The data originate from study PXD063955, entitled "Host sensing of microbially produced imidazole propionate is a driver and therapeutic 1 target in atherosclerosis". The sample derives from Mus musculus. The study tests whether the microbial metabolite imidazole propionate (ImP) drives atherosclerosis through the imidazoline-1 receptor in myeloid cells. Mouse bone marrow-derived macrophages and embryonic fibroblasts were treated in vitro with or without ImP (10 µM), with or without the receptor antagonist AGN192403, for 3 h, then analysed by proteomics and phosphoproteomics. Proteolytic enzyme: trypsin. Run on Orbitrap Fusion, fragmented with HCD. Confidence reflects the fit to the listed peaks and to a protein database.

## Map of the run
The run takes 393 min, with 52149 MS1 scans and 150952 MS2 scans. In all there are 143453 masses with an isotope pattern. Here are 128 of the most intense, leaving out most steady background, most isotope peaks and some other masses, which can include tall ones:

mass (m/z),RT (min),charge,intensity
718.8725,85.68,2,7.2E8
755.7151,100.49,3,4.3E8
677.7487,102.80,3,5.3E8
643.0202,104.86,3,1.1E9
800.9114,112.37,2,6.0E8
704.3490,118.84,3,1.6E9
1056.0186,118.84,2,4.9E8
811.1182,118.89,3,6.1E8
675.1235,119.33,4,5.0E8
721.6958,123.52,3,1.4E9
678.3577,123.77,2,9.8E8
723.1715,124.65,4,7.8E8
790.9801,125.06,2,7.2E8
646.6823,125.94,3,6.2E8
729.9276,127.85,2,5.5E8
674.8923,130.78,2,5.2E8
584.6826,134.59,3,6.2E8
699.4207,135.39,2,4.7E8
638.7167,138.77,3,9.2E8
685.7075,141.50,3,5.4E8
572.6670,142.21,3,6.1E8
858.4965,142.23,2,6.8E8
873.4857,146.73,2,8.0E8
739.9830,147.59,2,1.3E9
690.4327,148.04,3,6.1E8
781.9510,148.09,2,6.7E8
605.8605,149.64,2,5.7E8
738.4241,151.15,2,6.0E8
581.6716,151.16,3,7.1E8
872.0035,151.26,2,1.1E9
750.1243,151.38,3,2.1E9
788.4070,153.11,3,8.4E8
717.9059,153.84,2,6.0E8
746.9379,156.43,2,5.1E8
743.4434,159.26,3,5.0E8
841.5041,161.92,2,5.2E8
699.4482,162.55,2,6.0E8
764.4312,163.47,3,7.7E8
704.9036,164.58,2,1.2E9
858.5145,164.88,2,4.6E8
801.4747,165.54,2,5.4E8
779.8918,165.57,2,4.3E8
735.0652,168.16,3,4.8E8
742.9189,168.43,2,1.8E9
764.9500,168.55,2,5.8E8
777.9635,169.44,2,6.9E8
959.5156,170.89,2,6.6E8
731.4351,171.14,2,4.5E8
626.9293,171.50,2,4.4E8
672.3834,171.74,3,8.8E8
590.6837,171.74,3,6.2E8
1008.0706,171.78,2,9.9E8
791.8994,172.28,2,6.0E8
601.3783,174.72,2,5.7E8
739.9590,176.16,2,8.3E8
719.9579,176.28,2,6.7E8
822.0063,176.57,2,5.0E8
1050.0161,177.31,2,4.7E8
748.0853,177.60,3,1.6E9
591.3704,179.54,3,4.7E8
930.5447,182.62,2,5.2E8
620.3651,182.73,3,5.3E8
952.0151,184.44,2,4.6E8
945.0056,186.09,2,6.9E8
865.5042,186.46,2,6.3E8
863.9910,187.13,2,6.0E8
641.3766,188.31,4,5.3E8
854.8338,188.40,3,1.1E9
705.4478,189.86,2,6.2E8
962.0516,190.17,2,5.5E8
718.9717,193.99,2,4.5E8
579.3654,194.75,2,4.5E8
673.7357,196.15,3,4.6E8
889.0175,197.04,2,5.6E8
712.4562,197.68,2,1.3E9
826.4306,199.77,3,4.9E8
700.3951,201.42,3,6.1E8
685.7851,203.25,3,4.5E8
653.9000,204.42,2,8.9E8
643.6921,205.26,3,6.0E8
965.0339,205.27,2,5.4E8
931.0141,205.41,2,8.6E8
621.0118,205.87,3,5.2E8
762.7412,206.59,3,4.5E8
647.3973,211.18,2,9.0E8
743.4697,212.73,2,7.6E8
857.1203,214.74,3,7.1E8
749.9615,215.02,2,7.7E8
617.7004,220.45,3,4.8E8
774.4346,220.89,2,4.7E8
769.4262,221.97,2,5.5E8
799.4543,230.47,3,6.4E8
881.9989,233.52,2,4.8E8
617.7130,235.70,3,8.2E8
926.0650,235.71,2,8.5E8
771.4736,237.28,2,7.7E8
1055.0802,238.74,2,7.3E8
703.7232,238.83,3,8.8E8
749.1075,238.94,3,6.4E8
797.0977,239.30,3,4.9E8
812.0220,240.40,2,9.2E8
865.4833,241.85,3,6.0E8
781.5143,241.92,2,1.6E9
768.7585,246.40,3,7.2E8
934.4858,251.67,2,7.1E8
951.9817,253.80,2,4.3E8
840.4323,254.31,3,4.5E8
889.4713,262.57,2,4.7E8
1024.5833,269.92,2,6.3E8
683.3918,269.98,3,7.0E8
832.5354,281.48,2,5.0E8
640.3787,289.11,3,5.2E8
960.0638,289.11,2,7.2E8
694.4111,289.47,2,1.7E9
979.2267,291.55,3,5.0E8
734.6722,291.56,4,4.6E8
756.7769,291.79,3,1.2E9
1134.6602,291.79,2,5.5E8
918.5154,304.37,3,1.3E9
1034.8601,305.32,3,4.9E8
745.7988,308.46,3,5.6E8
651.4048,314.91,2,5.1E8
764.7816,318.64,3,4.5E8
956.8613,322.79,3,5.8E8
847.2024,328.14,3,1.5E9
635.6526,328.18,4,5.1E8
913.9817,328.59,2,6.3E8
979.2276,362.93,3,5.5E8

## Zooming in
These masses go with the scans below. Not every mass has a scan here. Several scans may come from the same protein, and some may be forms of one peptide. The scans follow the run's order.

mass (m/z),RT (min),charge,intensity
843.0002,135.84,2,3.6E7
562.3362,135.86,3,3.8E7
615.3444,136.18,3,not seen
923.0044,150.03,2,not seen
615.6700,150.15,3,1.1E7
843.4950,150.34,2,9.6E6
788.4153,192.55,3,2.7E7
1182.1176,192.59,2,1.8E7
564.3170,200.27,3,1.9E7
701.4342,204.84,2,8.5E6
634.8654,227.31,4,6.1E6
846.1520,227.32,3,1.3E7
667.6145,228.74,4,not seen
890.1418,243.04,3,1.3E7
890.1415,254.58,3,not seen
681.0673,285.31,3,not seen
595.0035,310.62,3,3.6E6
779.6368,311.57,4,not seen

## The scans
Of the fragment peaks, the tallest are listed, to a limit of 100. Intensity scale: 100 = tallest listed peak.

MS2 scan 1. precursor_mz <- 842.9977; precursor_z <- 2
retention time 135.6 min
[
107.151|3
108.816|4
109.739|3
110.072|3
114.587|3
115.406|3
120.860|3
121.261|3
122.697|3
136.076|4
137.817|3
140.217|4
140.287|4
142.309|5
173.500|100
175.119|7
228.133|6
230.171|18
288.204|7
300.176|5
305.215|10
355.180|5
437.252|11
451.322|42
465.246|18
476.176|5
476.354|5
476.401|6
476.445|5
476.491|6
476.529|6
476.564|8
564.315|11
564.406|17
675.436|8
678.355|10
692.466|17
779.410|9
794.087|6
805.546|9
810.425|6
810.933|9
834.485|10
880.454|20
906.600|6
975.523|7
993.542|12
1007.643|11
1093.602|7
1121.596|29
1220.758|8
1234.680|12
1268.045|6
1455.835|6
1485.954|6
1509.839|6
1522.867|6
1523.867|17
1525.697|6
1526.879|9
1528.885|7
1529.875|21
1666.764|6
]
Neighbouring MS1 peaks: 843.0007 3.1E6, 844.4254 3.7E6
Peptide call: (tmtpro)-C(cam)VNTTLQIK(tmtpro) (very high)
From: Adenylyl cyclase-associated protein 1 (Cap1, P40124)
Peak labels: 451.322 -> y1, 564.406 -> y2, 692.466 -> y3, 805.546 -> y4, 906.600 -> y5, 1007.643 -> y6, 1220.758 -> y8, 465.246 -> b1, 564.315 -> b2, 678.355 -> b3, 779.410 -> b4, 880.454 -> b5, 993.542 -> b6, 1121.596 -> b7, 1234.680 -> b8, 675.436 -> y3-17, 975.523 -> b6-18, 437.252 -> a1, 1093.602 -> a7, 834.485 -> precursor-17^2+, 305.215 -> tag ion

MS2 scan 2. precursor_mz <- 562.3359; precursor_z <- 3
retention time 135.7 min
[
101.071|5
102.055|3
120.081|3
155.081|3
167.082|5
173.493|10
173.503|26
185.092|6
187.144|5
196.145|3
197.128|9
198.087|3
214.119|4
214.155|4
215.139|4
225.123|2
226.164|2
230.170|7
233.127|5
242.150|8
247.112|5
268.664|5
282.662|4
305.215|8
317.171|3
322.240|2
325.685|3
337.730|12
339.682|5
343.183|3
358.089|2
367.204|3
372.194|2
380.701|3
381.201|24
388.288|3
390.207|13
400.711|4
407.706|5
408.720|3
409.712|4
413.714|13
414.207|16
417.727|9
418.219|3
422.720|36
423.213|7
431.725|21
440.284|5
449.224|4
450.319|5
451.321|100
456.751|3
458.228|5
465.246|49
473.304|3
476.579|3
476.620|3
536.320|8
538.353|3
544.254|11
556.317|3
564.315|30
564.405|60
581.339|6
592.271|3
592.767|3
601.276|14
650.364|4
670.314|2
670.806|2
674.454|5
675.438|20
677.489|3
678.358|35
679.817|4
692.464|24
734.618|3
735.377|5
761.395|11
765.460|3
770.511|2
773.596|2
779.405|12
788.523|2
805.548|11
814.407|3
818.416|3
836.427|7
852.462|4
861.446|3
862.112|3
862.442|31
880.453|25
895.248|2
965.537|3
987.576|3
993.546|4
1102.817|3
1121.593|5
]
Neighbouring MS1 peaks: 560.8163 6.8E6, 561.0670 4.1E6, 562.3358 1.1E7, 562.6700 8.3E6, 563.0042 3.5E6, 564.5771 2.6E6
Same neutral mass as scan 1, at another charge and at about the same time. The peaks in common include that scan's b4, b5, b6, b7, y1, y2, y3 and y4.
Peptide call: (tmtpro)-C(cam)VNTTLQIK(tmtpro) (very high)
From: Adenylyl cyclase-associated protein 1 (Cap1, P40124)
Peak labels: 451.321 -> y1, 226.164 -> y1^2+, 564.405 -> y2, 692.464 -> y3, 805.548 -> y4, 465.246 -> b1, 564.315 -> b2, 678.358 -> b3, 779.405 -> b4, 880.453 -> b5, 993.546 -> b6, 1121.593 -> b7, 674.454 -> y3-18, 675.438 -> y3-17, 788.523 -> y4-17, 761.395 -> b4-18, 862.442 -> b5-18, 536.320 -> a2, 650.364 -> a3, 852.462 -> a5, 965.537 -> a6, 187.144 -> internal TL-28, 197.128 -> internal TL-18, 214.119 -> internal VN, 214.155 -> internal LQ-28, 215.139 -> internal TL, 242.150 -> internal LQ, 101.071 -> imm. Q, 305.215 -> tag ion

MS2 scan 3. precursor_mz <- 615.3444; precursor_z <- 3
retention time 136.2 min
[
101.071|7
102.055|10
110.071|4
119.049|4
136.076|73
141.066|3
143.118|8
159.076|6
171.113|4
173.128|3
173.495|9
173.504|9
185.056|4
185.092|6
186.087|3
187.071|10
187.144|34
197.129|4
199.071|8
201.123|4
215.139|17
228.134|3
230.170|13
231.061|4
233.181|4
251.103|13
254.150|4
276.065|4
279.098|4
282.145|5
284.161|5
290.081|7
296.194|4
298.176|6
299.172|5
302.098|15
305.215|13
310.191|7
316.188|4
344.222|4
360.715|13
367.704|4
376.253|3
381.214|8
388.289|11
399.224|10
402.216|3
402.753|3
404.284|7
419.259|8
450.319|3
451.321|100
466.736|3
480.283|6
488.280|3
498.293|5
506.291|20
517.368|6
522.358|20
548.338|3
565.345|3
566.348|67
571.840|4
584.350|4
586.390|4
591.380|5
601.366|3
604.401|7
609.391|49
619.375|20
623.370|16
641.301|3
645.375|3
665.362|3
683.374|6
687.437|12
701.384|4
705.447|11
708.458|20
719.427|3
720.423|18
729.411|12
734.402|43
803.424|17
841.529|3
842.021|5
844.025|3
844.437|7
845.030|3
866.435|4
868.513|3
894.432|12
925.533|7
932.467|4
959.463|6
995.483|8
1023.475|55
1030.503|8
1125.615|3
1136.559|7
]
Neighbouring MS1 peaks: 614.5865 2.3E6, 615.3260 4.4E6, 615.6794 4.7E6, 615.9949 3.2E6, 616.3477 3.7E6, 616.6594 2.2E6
Peptide call: (tmtpro)-NSLDC(cam)EIVSAK(tmtpro) (very high)
From: Adenylyl cyclase-associated protein 1 (Cap1, P40124)
Peak labels: 451.321 -> y1, 522.358 -> y2, 609.391 -> y3, 708.458 -> y4, 419.259 -> b1, 506.291 -> b2, 619.375 -> b3, 734.402 -> b4, 894.432 -> b5, 1023.475 -> b6, 1136.559 -> b7, 296.194 -> y3-18^2+, 488.280 -> b2-18, 601.366 -> b3-18, 591.380 -> a3, 866.435 -> a5, 995.483 -> a6, 102.055 -> imm. E, 305.215 -> tag ion

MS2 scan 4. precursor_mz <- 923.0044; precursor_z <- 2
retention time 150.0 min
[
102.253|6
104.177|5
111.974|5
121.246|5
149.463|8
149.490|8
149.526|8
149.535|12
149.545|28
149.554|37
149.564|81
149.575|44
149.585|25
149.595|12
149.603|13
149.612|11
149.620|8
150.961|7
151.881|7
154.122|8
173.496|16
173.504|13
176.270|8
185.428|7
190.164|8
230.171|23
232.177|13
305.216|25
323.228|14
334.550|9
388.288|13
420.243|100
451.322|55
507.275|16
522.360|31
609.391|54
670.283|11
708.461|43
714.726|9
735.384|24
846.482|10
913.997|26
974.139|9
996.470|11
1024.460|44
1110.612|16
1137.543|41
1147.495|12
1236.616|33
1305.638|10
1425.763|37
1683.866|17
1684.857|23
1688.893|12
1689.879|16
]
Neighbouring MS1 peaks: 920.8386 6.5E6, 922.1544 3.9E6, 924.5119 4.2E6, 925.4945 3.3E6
Compared with scan 3, this peptide measures about 0.98 Da heavier. Shared peaks include that scan's y1, y2, y3 and y4. Shifted by that mass: that scan's b1 to 420.243, b2 to 507.275, b4 to 735.384, b6 to 1024.460, b7 to 1137.543.
Peptide call: (tmtpro)-N(deam)SLDC(cam)EIVSAK(tmtpro) (very high)
From: Adenylyl cyclase-associated protein 1 (Cap1, P40124)
Peak labels: 451.322 -> y1, 522.360 -> y2, 609.391 -> y3, 708.461 -> y4, 1110.612 -> y7, 1425.763 -> y10, 420.243 -> b1, 507.275 -> b2, 735.384 -> b4, 1024.460 -> b6, 1137.543 -> b7, 1236.616 -> b8, 1305.638 -> b9-18, 996.470 -> a6, 913.997 -> precursor-18^2+, 305.216 -> tag ion

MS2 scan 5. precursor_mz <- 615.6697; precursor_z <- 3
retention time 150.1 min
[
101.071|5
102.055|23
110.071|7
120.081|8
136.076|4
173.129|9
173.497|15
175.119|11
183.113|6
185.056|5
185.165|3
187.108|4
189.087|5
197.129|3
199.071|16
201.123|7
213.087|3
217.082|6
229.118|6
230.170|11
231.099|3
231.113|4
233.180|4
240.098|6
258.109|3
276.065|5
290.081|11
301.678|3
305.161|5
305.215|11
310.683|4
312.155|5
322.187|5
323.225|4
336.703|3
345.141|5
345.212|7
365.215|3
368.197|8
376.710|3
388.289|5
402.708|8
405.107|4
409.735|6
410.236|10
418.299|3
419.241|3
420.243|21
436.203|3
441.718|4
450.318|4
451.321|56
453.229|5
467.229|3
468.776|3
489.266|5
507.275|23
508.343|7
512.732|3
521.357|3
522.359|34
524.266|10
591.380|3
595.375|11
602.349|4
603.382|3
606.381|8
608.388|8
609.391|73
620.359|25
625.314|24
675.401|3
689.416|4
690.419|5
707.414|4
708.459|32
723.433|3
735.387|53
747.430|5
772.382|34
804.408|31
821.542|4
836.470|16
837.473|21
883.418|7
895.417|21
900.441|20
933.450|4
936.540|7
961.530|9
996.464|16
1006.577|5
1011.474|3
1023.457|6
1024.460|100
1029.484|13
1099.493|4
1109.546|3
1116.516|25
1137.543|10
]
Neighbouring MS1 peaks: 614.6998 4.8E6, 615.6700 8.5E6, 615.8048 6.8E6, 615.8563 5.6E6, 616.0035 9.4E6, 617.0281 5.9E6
The same neutral mass as scan 4, in a different charge state and at about the same time. Recurring here: scan 4's b2, b4, b6, b7, y1, y2, y3 and y4.
Peptide call: (tmtpro)-N(deam)SLDC(cam)EIVSAK(tmtpro) (very high)
From: Adenylyl cyclase-associated protein 1 (Cap1, P40124)
Peak labels: 451.321 -> y1, 522.359 -> y2, 609.391 -> y3, 708.459 -> y4, 821.542 -> y5, 420.243 -> b1, 507.275 -> b2, 620.359 -> b3, 735.387 -> b4, 895.417 -> b5, 1024.460 -> b6, 1137.543 -> b7, 591.380 -> y3-18, 489.266 -> b2-18, 602.349 -> b3-18, 996.464 -> a6, 1109.546 -> a7, 173.129 -> internal SL-28, 183.113 -> internal SL-18, 187.108 -> internal VS, 201.123 -> internal SL, 229.118 -> internal LD, 276.065 -> internal DC(cam), 290.081 -> internal C(cam)E, 405.107 -> internal DC(cam)E, 102.055 -> imm. E, 305.215 -> tag ion

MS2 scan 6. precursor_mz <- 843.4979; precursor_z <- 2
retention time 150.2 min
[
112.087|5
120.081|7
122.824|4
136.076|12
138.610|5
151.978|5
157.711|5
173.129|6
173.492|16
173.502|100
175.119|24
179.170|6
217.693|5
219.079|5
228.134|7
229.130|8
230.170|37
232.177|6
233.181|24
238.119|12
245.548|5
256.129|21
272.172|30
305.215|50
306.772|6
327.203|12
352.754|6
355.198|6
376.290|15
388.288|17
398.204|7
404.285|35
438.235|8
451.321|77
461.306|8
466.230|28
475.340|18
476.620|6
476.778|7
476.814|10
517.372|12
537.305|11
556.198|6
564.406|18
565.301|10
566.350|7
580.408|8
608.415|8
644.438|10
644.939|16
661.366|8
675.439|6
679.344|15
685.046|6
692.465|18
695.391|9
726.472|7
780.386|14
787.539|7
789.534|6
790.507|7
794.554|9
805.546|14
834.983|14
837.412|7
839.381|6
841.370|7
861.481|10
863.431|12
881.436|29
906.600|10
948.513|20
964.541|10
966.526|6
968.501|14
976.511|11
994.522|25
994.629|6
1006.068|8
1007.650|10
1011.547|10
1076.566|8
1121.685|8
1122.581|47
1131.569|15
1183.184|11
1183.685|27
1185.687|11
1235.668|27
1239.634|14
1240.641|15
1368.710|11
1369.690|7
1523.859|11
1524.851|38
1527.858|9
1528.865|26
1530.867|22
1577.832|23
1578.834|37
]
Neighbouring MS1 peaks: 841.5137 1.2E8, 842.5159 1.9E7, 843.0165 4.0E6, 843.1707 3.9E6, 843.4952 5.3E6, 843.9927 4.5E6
Peptide call: no peptide assigned

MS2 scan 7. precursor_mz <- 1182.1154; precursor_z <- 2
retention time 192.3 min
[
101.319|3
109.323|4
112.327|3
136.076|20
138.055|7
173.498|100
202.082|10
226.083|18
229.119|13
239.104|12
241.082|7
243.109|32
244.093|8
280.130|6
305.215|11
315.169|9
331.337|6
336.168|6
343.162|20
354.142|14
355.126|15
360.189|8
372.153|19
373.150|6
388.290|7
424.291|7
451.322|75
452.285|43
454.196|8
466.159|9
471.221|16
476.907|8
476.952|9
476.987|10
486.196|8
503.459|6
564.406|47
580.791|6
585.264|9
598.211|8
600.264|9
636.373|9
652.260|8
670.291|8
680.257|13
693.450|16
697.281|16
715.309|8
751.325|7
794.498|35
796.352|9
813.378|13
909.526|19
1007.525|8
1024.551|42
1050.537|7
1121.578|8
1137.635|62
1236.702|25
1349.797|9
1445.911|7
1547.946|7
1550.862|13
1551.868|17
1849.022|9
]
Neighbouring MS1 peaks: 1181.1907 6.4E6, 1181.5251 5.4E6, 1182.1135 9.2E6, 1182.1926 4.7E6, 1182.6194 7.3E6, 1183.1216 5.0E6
Peptide call: VENQENVSNLVIDDTELK(tmtpro) (very high)
From: Adenylyl cyclase-associated protein 1 (Cap1, P40124)
Peak labels: 451.322 -> y1, 564.406 -> y2, 693.450 -> y3, 794.498 -> y4, 909.526 -> y5, 1024.551 -> y6, 1137.635 -> y7, 1236.702 -> y8, 1349.797 -> y9, 1550.862 -> y11, 229.119 -> b2, 343.162 -> b3, 471.221 -> b4, 600.264 -> b5, 813.378 -> b7, 1007.525 -> y6-17, 454.196 -> b4-17, 697.281 -> b6-17, 796.352 -> b7-17, 315.169 -> a3, 202.082 -> internal SN, 226.083 -> internal EN-18, 243.109 -> internal NQ, 244.093 -> internal EN, 354.142 -> internal ENQ-18, 372.153 -> internal ENQ, 486.196 -> internal NQEN, 305.215 -> tag ion, 1551.868 -> y11 M+1

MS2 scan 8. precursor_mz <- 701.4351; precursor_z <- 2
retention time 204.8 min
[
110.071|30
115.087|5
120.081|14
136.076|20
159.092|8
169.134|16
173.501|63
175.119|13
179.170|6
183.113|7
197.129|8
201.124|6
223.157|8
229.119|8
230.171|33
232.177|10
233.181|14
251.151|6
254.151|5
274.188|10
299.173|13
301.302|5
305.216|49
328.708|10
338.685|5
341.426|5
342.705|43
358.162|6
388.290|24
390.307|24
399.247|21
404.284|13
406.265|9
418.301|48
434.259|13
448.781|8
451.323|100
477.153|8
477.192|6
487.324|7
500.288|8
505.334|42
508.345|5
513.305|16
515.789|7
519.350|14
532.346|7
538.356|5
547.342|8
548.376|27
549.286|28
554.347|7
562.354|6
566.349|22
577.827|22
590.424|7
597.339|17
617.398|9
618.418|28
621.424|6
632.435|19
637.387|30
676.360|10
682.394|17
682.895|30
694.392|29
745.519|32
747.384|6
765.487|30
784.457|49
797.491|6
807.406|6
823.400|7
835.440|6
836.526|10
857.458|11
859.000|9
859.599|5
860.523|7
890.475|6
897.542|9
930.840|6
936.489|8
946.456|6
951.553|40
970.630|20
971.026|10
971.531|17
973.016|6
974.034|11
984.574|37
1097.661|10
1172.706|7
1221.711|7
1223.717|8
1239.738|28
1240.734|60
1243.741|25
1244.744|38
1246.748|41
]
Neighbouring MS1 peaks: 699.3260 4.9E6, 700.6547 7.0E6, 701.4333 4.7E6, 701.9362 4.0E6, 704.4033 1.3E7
Peptide call: (tmtpro)-LSIFADK(tmtpro) (very high)
From: Small ribosomal subunit protein mS31 (Mrps31, Q61733)
Peak labels: 451.323 -> y1, 566.349 -> y2, 637.387 -> y3, 784.457 -> y4, 897.542 -> y5, 984.574 -> y6, 418.301 -> b1, 505.334 -> b2, 618.418 -> b3, 765.487 -> b4, 836.526 -> b5, 951.553 -> b6, 487.324 -> b2-18, 390.307 -> a1, 590.424 -> a3, 120.081 -> imm. F, 305.216 -> tag ion
Another precursor seems to contribute: (tmtpro)-EDPTPSK(tmtpro)PVVGIIYPPPEVR, 4+, precursor 700.40. Ions: 175.119 -> y1, 274.188 -> y2, 500.288 -> y4, 549.286 -> b2, 597.339 -> y5, 694.392 -> y6, 747.384 -> b4, 857.458 -> y7

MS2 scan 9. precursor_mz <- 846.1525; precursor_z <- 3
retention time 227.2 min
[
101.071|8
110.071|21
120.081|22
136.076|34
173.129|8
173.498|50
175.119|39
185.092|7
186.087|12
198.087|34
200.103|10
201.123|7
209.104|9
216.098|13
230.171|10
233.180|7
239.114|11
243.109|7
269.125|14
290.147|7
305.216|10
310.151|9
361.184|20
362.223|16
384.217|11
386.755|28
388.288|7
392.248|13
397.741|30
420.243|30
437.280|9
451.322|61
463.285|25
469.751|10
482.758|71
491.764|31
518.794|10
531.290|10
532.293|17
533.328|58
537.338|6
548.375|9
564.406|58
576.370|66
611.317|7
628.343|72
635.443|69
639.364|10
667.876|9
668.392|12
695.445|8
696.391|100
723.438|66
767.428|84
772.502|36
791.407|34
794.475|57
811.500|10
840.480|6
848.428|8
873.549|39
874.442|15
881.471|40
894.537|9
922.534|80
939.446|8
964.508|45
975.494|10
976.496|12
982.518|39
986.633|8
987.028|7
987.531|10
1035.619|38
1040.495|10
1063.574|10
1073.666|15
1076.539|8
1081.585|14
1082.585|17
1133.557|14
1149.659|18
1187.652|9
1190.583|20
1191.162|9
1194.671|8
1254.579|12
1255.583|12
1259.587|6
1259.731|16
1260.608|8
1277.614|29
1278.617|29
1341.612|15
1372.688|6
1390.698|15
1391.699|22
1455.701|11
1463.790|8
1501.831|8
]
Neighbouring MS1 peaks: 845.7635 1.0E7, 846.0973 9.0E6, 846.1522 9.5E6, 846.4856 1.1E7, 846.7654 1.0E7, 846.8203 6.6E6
Peptide call: (tmtpro)-SALFAQINQGESITHALK(tmtpro) (very high)
From: Adenylyl cyclase-associated protein 1 (Cap1, P40124)
Peak labels: 451.322 -> y1, 564.406 -> y2, 635.443 -> y3, 772.502 -> y4, 386.755 -> y4^2+, 873.549 -> y5, 437.280 -> y5^2+, 986.633 -> y6, 1073.666 -> y7, 537.338 -> y7^2+, 1259.731 -> y9, 1501.831 -> y11, 392.248 -> b1, 463.285 -> b2, 576.370 -> b3, 723.438 -> b4, 794.475 -> b5, 922.534 -> b6, 1035.619 -> b7, 1149.659 -> b8, 1463.790 -> b11, 987.028 -> b16^2+, 548.375 -> a3, 695.445 -> a4, 894.537 -> a6, 840.480 -> precursor-17^3+, 310.151 -> internal THA, 101.071 -> imm. Q, 110.071 -> imm. H, 120.081 -> imm. F, 305.216 -> tag ion, 987.531 -> b16^2+ M+1
Another precursor seems to contribute: (tmtpro)-DLYANTVLSGGTTM(ox)YPGIADR, 3+, precursor 845.76. Ions: 175.119 -> y1, 290.147 -> y2, 361.184 -> y3, 531.290 -> y5, 533.328 -> b2, 628.343 -> y6, 696.391 -> b3, 767.428 -> b4, 791.407 -> y7, 881.471 -> b5, 982.518 -> b6, 1081.585 -> b7, 1194.671 -> b8, 1254.579 -> y12, 1341.612 -> y13

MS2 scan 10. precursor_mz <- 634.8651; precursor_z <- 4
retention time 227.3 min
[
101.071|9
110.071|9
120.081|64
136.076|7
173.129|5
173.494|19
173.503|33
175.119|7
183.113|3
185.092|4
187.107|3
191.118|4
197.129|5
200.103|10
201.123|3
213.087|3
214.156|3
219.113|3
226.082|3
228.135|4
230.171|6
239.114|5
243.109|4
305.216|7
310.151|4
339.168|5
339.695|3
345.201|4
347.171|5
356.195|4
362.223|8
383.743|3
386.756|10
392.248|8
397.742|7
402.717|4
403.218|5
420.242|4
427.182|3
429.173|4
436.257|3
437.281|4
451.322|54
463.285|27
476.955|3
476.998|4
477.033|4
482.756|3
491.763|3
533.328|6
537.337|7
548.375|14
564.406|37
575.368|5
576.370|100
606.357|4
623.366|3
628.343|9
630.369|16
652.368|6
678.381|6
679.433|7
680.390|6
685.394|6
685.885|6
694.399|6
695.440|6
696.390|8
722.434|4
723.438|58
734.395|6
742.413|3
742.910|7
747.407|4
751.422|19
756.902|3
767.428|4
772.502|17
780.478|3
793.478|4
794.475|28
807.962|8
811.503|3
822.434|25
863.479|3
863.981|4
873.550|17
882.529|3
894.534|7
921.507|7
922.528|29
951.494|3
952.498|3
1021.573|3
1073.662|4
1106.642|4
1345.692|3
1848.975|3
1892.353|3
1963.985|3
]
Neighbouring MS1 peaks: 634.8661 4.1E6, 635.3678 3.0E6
The same neutral mass as scan 9, in a different charge state and at about the same time. The peaks in common include scan 9's y1, y2, y4, y4^2+, y5, y5^2+, y7 and y7^2+.
Peptide call: (tmtpro)-SALFAQINQGESITHALK(tmtpro) (very high)
From: Adenylyl cyclase-associated protein 1 (Cap1, P40124)
Peak labels: 451.322 -> y1, 564.406 -> y2, 772.502 -> y4, 386.756 -> y4^2+, 873.550 -> y5, 437.281 -> y5^2+, 1073.662 -> y7, 537.337 -> y7^2+, 630.369 -> y9^2+, 694.399 -> y10^2+, 751.422 -> y11^2+, 807.962 -> y12^2+, 392.248 -> b1, 463.285 -> b2, 576.370 -> b3, 723.438 -> b4, 794.475 -> b5, 922.528 -> b6, 685.394 -> y10-18^2+, 685.885 -> y10-17^2+, 742.413 -> y11-18^2+, 742.910 -> y11-17^2+, 863.479 -> y13-17^2+, 548.375 -> a3, 695.440 -> a4, 894.534 -> a6, 173.129 -> internal SI-28, 183.113 -> internal SI-18, 191.118 -> internal FA-28, 200.103 -> internal AQ, 201.123 -> internal SI, 219.113 -> internal FA, 228.135 -> internal IN, 239.114 -> internal TH, 243.109 -> internal NQ, 310.151 -> internal THA, 347.171 -> internal FAQ, 356.195 -> internal QIN, 429.173 -> internal NQGE, 101.071 -> imm. Q, 110.071 -> imm. H, 120.081 -> imm. F, 305.216 -> tag ion, 863.981 -> y13-17^2+ M+1

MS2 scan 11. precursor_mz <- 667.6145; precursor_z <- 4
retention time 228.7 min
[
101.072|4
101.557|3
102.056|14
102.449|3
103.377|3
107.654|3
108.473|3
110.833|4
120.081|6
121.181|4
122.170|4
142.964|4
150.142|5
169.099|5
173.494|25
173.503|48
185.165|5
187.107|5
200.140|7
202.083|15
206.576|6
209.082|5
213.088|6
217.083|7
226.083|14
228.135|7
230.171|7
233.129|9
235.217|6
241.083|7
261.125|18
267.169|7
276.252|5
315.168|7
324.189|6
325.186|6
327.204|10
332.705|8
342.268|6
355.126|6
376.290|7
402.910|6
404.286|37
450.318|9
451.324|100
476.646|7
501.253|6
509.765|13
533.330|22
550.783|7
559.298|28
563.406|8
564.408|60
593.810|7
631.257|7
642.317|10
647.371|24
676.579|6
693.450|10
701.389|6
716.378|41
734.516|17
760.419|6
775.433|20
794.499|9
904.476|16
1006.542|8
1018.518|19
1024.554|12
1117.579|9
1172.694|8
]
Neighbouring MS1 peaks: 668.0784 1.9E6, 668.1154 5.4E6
Compared with scan 7, this peptide measures about 304.21 Da heavier. Shared peaks include that scan's y1, y2, y3, y4 and y6. Shifted by that mass: scan 7's b2 to 533.330, b3 to 647.371, b4 to 775.433, b5 to 904.476, b7 to 1117.579.
Peptide call: (tmtpro)-VENQENVSNLVIDDTELK(tmtpro) (very high)
From: Adenylyl cyclase-associated protein 1 (Cap1, P40124)
Peak labels: 451.324 -> y1, 564.408 -> y2, 693.450 -> y3, 794.499 -> y4, 1024.554 -> y6, 404.286 -> b1, 533.330 -> b2, 647.371 -> b3, 775.433 -> b4, 904.476 -> b5, 1018.518 -> b6, 1117.579 -> b7, 1006.542 -> y6-18, 376.290 -> a1, 200.140 -> internal NL-28, 202.083 -> internal SN, 217.083 -> internal DT, 228.135 -> internal NL, 315.168 -> internal SNL, 327.204 -> internal NLV, 101.072 -> imm. Q, 102.056 -> imm. E

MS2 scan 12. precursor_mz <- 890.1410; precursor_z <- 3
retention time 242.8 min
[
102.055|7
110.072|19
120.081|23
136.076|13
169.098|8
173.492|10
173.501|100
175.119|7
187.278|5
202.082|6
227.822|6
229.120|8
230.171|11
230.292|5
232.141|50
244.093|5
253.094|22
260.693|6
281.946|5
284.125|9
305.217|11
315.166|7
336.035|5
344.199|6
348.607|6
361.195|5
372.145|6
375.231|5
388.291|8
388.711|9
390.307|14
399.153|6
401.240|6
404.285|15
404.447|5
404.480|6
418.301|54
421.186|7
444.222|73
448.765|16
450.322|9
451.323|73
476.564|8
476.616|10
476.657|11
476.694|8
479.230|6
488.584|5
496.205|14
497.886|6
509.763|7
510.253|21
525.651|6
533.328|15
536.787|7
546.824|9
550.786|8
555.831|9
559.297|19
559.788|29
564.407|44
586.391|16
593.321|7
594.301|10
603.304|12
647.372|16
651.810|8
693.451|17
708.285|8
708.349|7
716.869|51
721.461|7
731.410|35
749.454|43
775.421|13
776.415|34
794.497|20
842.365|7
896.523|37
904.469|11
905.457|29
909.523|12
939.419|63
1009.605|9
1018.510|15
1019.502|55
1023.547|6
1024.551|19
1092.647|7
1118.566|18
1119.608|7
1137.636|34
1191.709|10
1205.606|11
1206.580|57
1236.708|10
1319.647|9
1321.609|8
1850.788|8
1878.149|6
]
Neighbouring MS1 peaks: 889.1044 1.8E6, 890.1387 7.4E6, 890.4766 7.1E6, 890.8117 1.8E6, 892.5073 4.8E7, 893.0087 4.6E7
Relative to scan 11, this peptide measures about 0.97 Da heavier. Recurring here: scan 11's b1, b2, b3, y1, y2, y3, y4 and y6. Moved by the same mass: that scan's b4 to 776.415, b5 to 905.457, b6 to 1019.502, b7 to 1118.566.
Peptide call: (tmtpro)-VENQ(deam)ENVSNLVIDDTELK(tmtpro) (high)
From: Adenylyl cyclase-associated protein 1 (Cap1, P40124)
Peak labels: 451.323 -> y1, 564.407 -> y2, 693.451 -> y3, 794.497 -> y4, 909.523 -> y5, 1024.551 -> y6, 1137.636 -> y7, 1236.708 -> y8, 404.285 -> b1, 533.328 -> b2, 647.372 -> b3, 776.415 -> b4, 905.457 -> b5, 1019.502 -> b6, 1118.566 -> b7, 1205.606 -> b8, 1319.647 -> b9, 315.166 -> internal SNL, 102.055 -> imm. E, 305.217 -> tag ion

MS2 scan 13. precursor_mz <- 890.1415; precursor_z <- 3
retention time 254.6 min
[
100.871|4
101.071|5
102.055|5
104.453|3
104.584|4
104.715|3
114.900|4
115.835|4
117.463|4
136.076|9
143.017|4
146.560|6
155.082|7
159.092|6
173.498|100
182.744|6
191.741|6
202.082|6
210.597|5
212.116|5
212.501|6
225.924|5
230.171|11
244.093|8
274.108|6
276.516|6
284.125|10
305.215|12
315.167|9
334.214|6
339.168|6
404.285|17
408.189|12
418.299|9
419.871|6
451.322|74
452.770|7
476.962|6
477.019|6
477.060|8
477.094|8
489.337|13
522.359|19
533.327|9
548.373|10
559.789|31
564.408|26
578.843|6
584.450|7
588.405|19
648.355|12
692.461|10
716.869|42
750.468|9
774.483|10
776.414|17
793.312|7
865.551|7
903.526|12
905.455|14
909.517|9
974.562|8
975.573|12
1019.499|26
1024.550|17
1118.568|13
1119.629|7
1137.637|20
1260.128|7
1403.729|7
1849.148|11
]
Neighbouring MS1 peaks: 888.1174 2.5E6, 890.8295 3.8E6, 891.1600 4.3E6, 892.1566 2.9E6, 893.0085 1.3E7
The same precursor as scan 12, but 12 min later. A modification may sit on another residue here, which would move the fragments between the two sites. The peaks in common include that scan's b5, b6, b7, y1, y2, y5, y6 and y7.
Peptide call: (tmtpro)-VEN(deam)QENVSNLVIDDTELK(tmtpro) (very high)
From: Adenylyl cyclase-associated protein 1 (Cap1, P40124)
Peak labels: 451.322 -> y1, 564.408 -> y2, 909.517 -> y5, 1024.550 -> y6, 1137.637 -> y7, 404.285 -> b1, 533.327 -> b2, 648.355 -> b3, 776.414 -> b4, 905.455 -> b5, 1019.499 -> b6, 1118.568 -> b7, 1119.629 -> y7-18, 315.167 -> internal SNL, 101.071 -> imm. Q, 102.055 -> imm. E, 305.215 -> tag ion

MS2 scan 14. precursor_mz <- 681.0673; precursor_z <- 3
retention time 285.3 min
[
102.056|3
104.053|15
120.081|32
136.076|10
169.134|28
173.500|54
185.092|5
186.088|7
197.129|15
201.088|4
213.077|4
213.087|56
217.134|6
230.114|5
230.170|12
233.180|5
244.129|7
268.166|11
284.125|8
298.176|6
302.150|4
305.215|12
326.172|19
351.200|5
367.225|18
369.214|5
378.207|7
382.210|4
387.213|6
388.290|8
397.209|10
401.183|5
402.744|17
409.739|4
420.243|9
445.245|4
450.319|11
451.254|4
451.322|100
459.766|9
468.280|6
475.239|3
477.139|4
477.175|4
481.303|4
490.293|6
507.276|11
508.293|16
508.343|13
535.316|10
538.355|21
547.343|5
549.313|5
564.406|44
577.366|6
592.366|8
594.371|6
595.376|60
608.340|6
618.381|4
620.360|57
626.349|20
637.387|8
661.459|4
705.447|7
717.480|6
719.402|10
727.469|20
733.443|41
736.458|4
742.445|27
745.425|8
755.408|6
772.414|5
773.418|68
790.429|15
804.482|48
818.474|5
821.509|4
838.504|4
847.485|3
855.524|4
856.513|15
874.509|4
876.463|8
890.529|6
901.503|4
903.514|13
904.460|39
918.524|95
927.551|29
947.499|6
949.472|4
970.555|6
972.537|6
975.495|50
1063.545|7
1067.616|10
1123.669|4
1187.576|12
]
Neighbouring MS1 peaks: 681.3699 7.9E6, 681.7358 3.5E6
Peptide call: (tmtpro)-DSLLANPVAEYLK(tmtpro) (very high)
From: Adenylyl cyclase-associated protein 1 (Cap1, P40124)
Peak labels: 451.322 -> y1, 564.406 -> y2, 727.469 -> y3, 856.513 -> y4, 927.551 -> y5, 1123.669 -> y7, 420.243 -> b1, 507.276 -> b2, 620.360 -> b3, 733.443 -> b4, 804.482 -> b5, 918.524 -> b6, 838.504 -> y4-18, 901.503 -> b6-17, 592.366 -> a3, 705.447 -> a4, 890.529 -> a6, 268.166 -> internal PVA, 382.210 -> internal ANPV, 397.209 -> internal PVAE, 102.056 -> imm. E, 136.076 -> imm. Y, 305.215 -> tag ion

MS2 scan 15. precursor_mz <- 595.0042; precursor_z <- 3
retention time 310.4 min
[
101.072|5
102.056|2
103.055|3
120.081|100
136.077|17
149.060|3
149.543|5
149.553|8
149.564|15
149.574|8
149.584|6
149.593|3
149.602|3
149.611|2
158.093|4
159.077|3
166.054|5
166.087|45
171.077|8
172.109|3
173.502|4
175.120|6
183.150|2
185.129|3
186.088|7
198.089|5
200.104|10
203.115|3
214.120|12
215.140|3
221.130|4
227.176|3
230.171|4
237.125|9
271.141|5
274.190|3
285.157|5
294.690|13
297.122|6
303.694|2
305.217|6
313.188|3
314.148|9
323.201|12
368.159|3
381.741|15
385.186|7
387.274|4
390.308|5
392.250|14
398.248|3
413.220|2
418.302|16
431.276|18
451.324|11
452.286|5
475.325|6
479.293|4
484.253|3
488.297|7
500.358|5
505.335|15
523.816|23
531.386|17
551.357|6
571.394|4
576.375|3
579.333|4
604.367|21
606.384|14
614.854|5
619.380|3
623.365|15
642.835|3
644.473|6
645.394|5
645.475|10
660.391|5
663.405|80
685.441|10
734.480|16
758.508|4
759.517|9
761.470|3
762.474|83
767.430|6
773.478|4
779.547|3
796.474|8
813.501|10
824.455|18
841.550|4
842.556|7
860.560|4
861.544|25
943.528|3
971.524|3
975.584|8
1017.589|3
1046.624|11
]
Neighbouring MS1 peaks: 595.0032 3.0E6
Peptide call: no peptide assigned

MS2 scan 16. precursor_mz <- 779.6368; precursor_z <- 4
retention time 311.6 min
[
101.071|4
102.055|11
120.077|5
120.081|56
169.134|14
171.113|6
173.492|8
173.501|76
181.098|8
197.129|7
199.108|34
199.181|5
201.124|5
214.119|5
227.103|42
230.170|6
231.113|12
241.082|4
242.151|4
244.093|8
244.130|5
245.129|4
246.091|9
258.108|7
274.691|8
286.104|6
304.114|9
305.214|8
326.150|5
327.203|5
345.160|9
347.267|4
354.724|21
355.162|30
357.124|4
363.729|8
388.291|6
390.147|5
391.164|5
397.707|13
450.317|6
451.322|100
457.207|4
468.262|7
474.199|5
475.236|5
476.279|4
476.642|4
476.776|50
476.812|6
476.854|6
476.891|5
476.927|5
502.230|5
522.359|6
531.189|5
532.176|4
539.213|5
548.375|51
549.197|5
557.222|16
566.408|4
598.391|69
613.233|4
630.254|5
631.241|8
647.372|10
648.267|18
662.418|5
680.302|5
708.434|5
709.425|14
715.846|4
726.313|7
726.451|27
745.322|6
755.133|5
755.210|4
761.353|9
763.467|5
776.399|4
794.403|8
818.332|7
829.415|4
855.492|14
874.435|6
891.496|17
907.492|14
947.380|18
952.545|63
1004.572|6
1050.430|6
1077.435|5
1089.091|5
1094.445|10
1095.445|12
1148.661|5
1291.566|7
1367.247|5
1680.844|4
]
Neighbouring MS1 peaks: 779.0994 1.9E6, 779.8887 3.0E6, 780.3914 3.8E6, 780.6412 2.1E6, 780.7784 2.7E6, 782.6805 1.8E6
Peptide call: SSEMNVLIPTEGGDFNEFPVPEQFK(tmtpro) (high)
From: Adenylyl cyclase-associated protein 1 (Cap1, P40124)
Peak labels: 451.322 -> y1, 598.391 -> y2, 726.451 -> y3, 363.729 -> y3^2+, 855.492 -> y4, 952.545 -> y5, 476.776 -> y5^2+, 1148.661 -> y7, 304.114 -> b3, 549.197 -> b5, 648.267 -> b6, 761.353 -> b7, 874.435 -> b8, 708.434 -> y3-18, 709.425 -> y3-17, 468.262 -> y5-17^2+, 286.104 -> b3-18, 531.189 -> b5-18, 532.176 -> b5-17, 630.254 -> b6-18, 631.241 -> b6-17, 244.093 -> internal EGG, 327.203 -> internal NVL, 345.160 -> internal MNV, 355.162 -> internal PEQ, 391.164 -> internal FNE, 474.199 -> internal EMNV, 502.230 -> internal PEQF, 557.222 -> internal PTEGGD, 101.071 -> imm. Q, 102.055 -> imm. E, 120.081 -> imm. F, 305.214 -> tag ion

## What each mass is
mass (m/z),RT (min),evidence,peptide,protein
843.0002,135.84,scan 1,(tmtpro)-C(cam)VNTTLQIK(tmtpro),Cap1
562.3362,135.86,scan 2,(tmtpro)-C(cam)VNTTLQIK(tmtpro),Cap1
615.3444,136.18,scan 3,(tmtpro)-NSLDC(cam)EIVSAK(tmtpro),Cap1
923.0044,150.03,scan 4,(tmtpro)-N(deam)SLDC(cam)EIVSAK(tmtpro),Cap1
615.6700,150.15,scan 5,(tmtpro)-N(deam)SLDC(cam)EIVSAK(tmtpro),Cap1
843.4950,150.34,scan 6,no label,-
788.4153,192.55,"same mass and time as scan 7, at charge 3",VENQENVSNLVIDDTELK(tmtpro),Cap1
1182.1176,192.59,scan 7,VENQENVSNLVIDDTELK(tmtpro),Cap1
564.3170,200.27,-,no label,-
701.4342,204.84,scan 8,(tmtpro)-LSIFADK(tmtpro),Mrps31
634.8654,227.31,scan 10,(tmtpro)-SALFAQINQGESITHALK(tmtpro),Cap1
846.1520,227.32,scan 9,(tmtpro)-SALFAQINQGESITHALK(tmtpro),Cap1
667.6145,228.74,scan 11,(tmtpro)-VENQENVSNLVIDDTELK(tmtpro),Cap1
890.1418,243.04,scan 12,(tmtpro)-VENQ(deam)ENVSNLVIDDTELK(tmtpro),Cap1
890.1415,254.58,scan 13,(tmtpro)-VEN(deam)QENVSNLVIDDTELK(tmtpro),Cap1
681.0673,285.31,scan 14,(tmtpro)-DSLLANPVAEYLK(tmtpro),Cap1
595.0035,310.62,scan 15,no label,-
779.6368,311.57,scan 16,SSEMNVLIPTEGGDFNEFPVPEQFK(tmtpro),Cap1

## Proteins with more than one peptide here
- Scans 1, 2, 3, 4, 5, 7, 9, 10, 11, 12, 13, 14 and 16: 6 peptides of Adenylyl cyclase-associated protein 1 (Cap1, P40124). These scans cover residues 47-59, 254-271, 330-347, 355-363 and 422-457 of its 474 residues.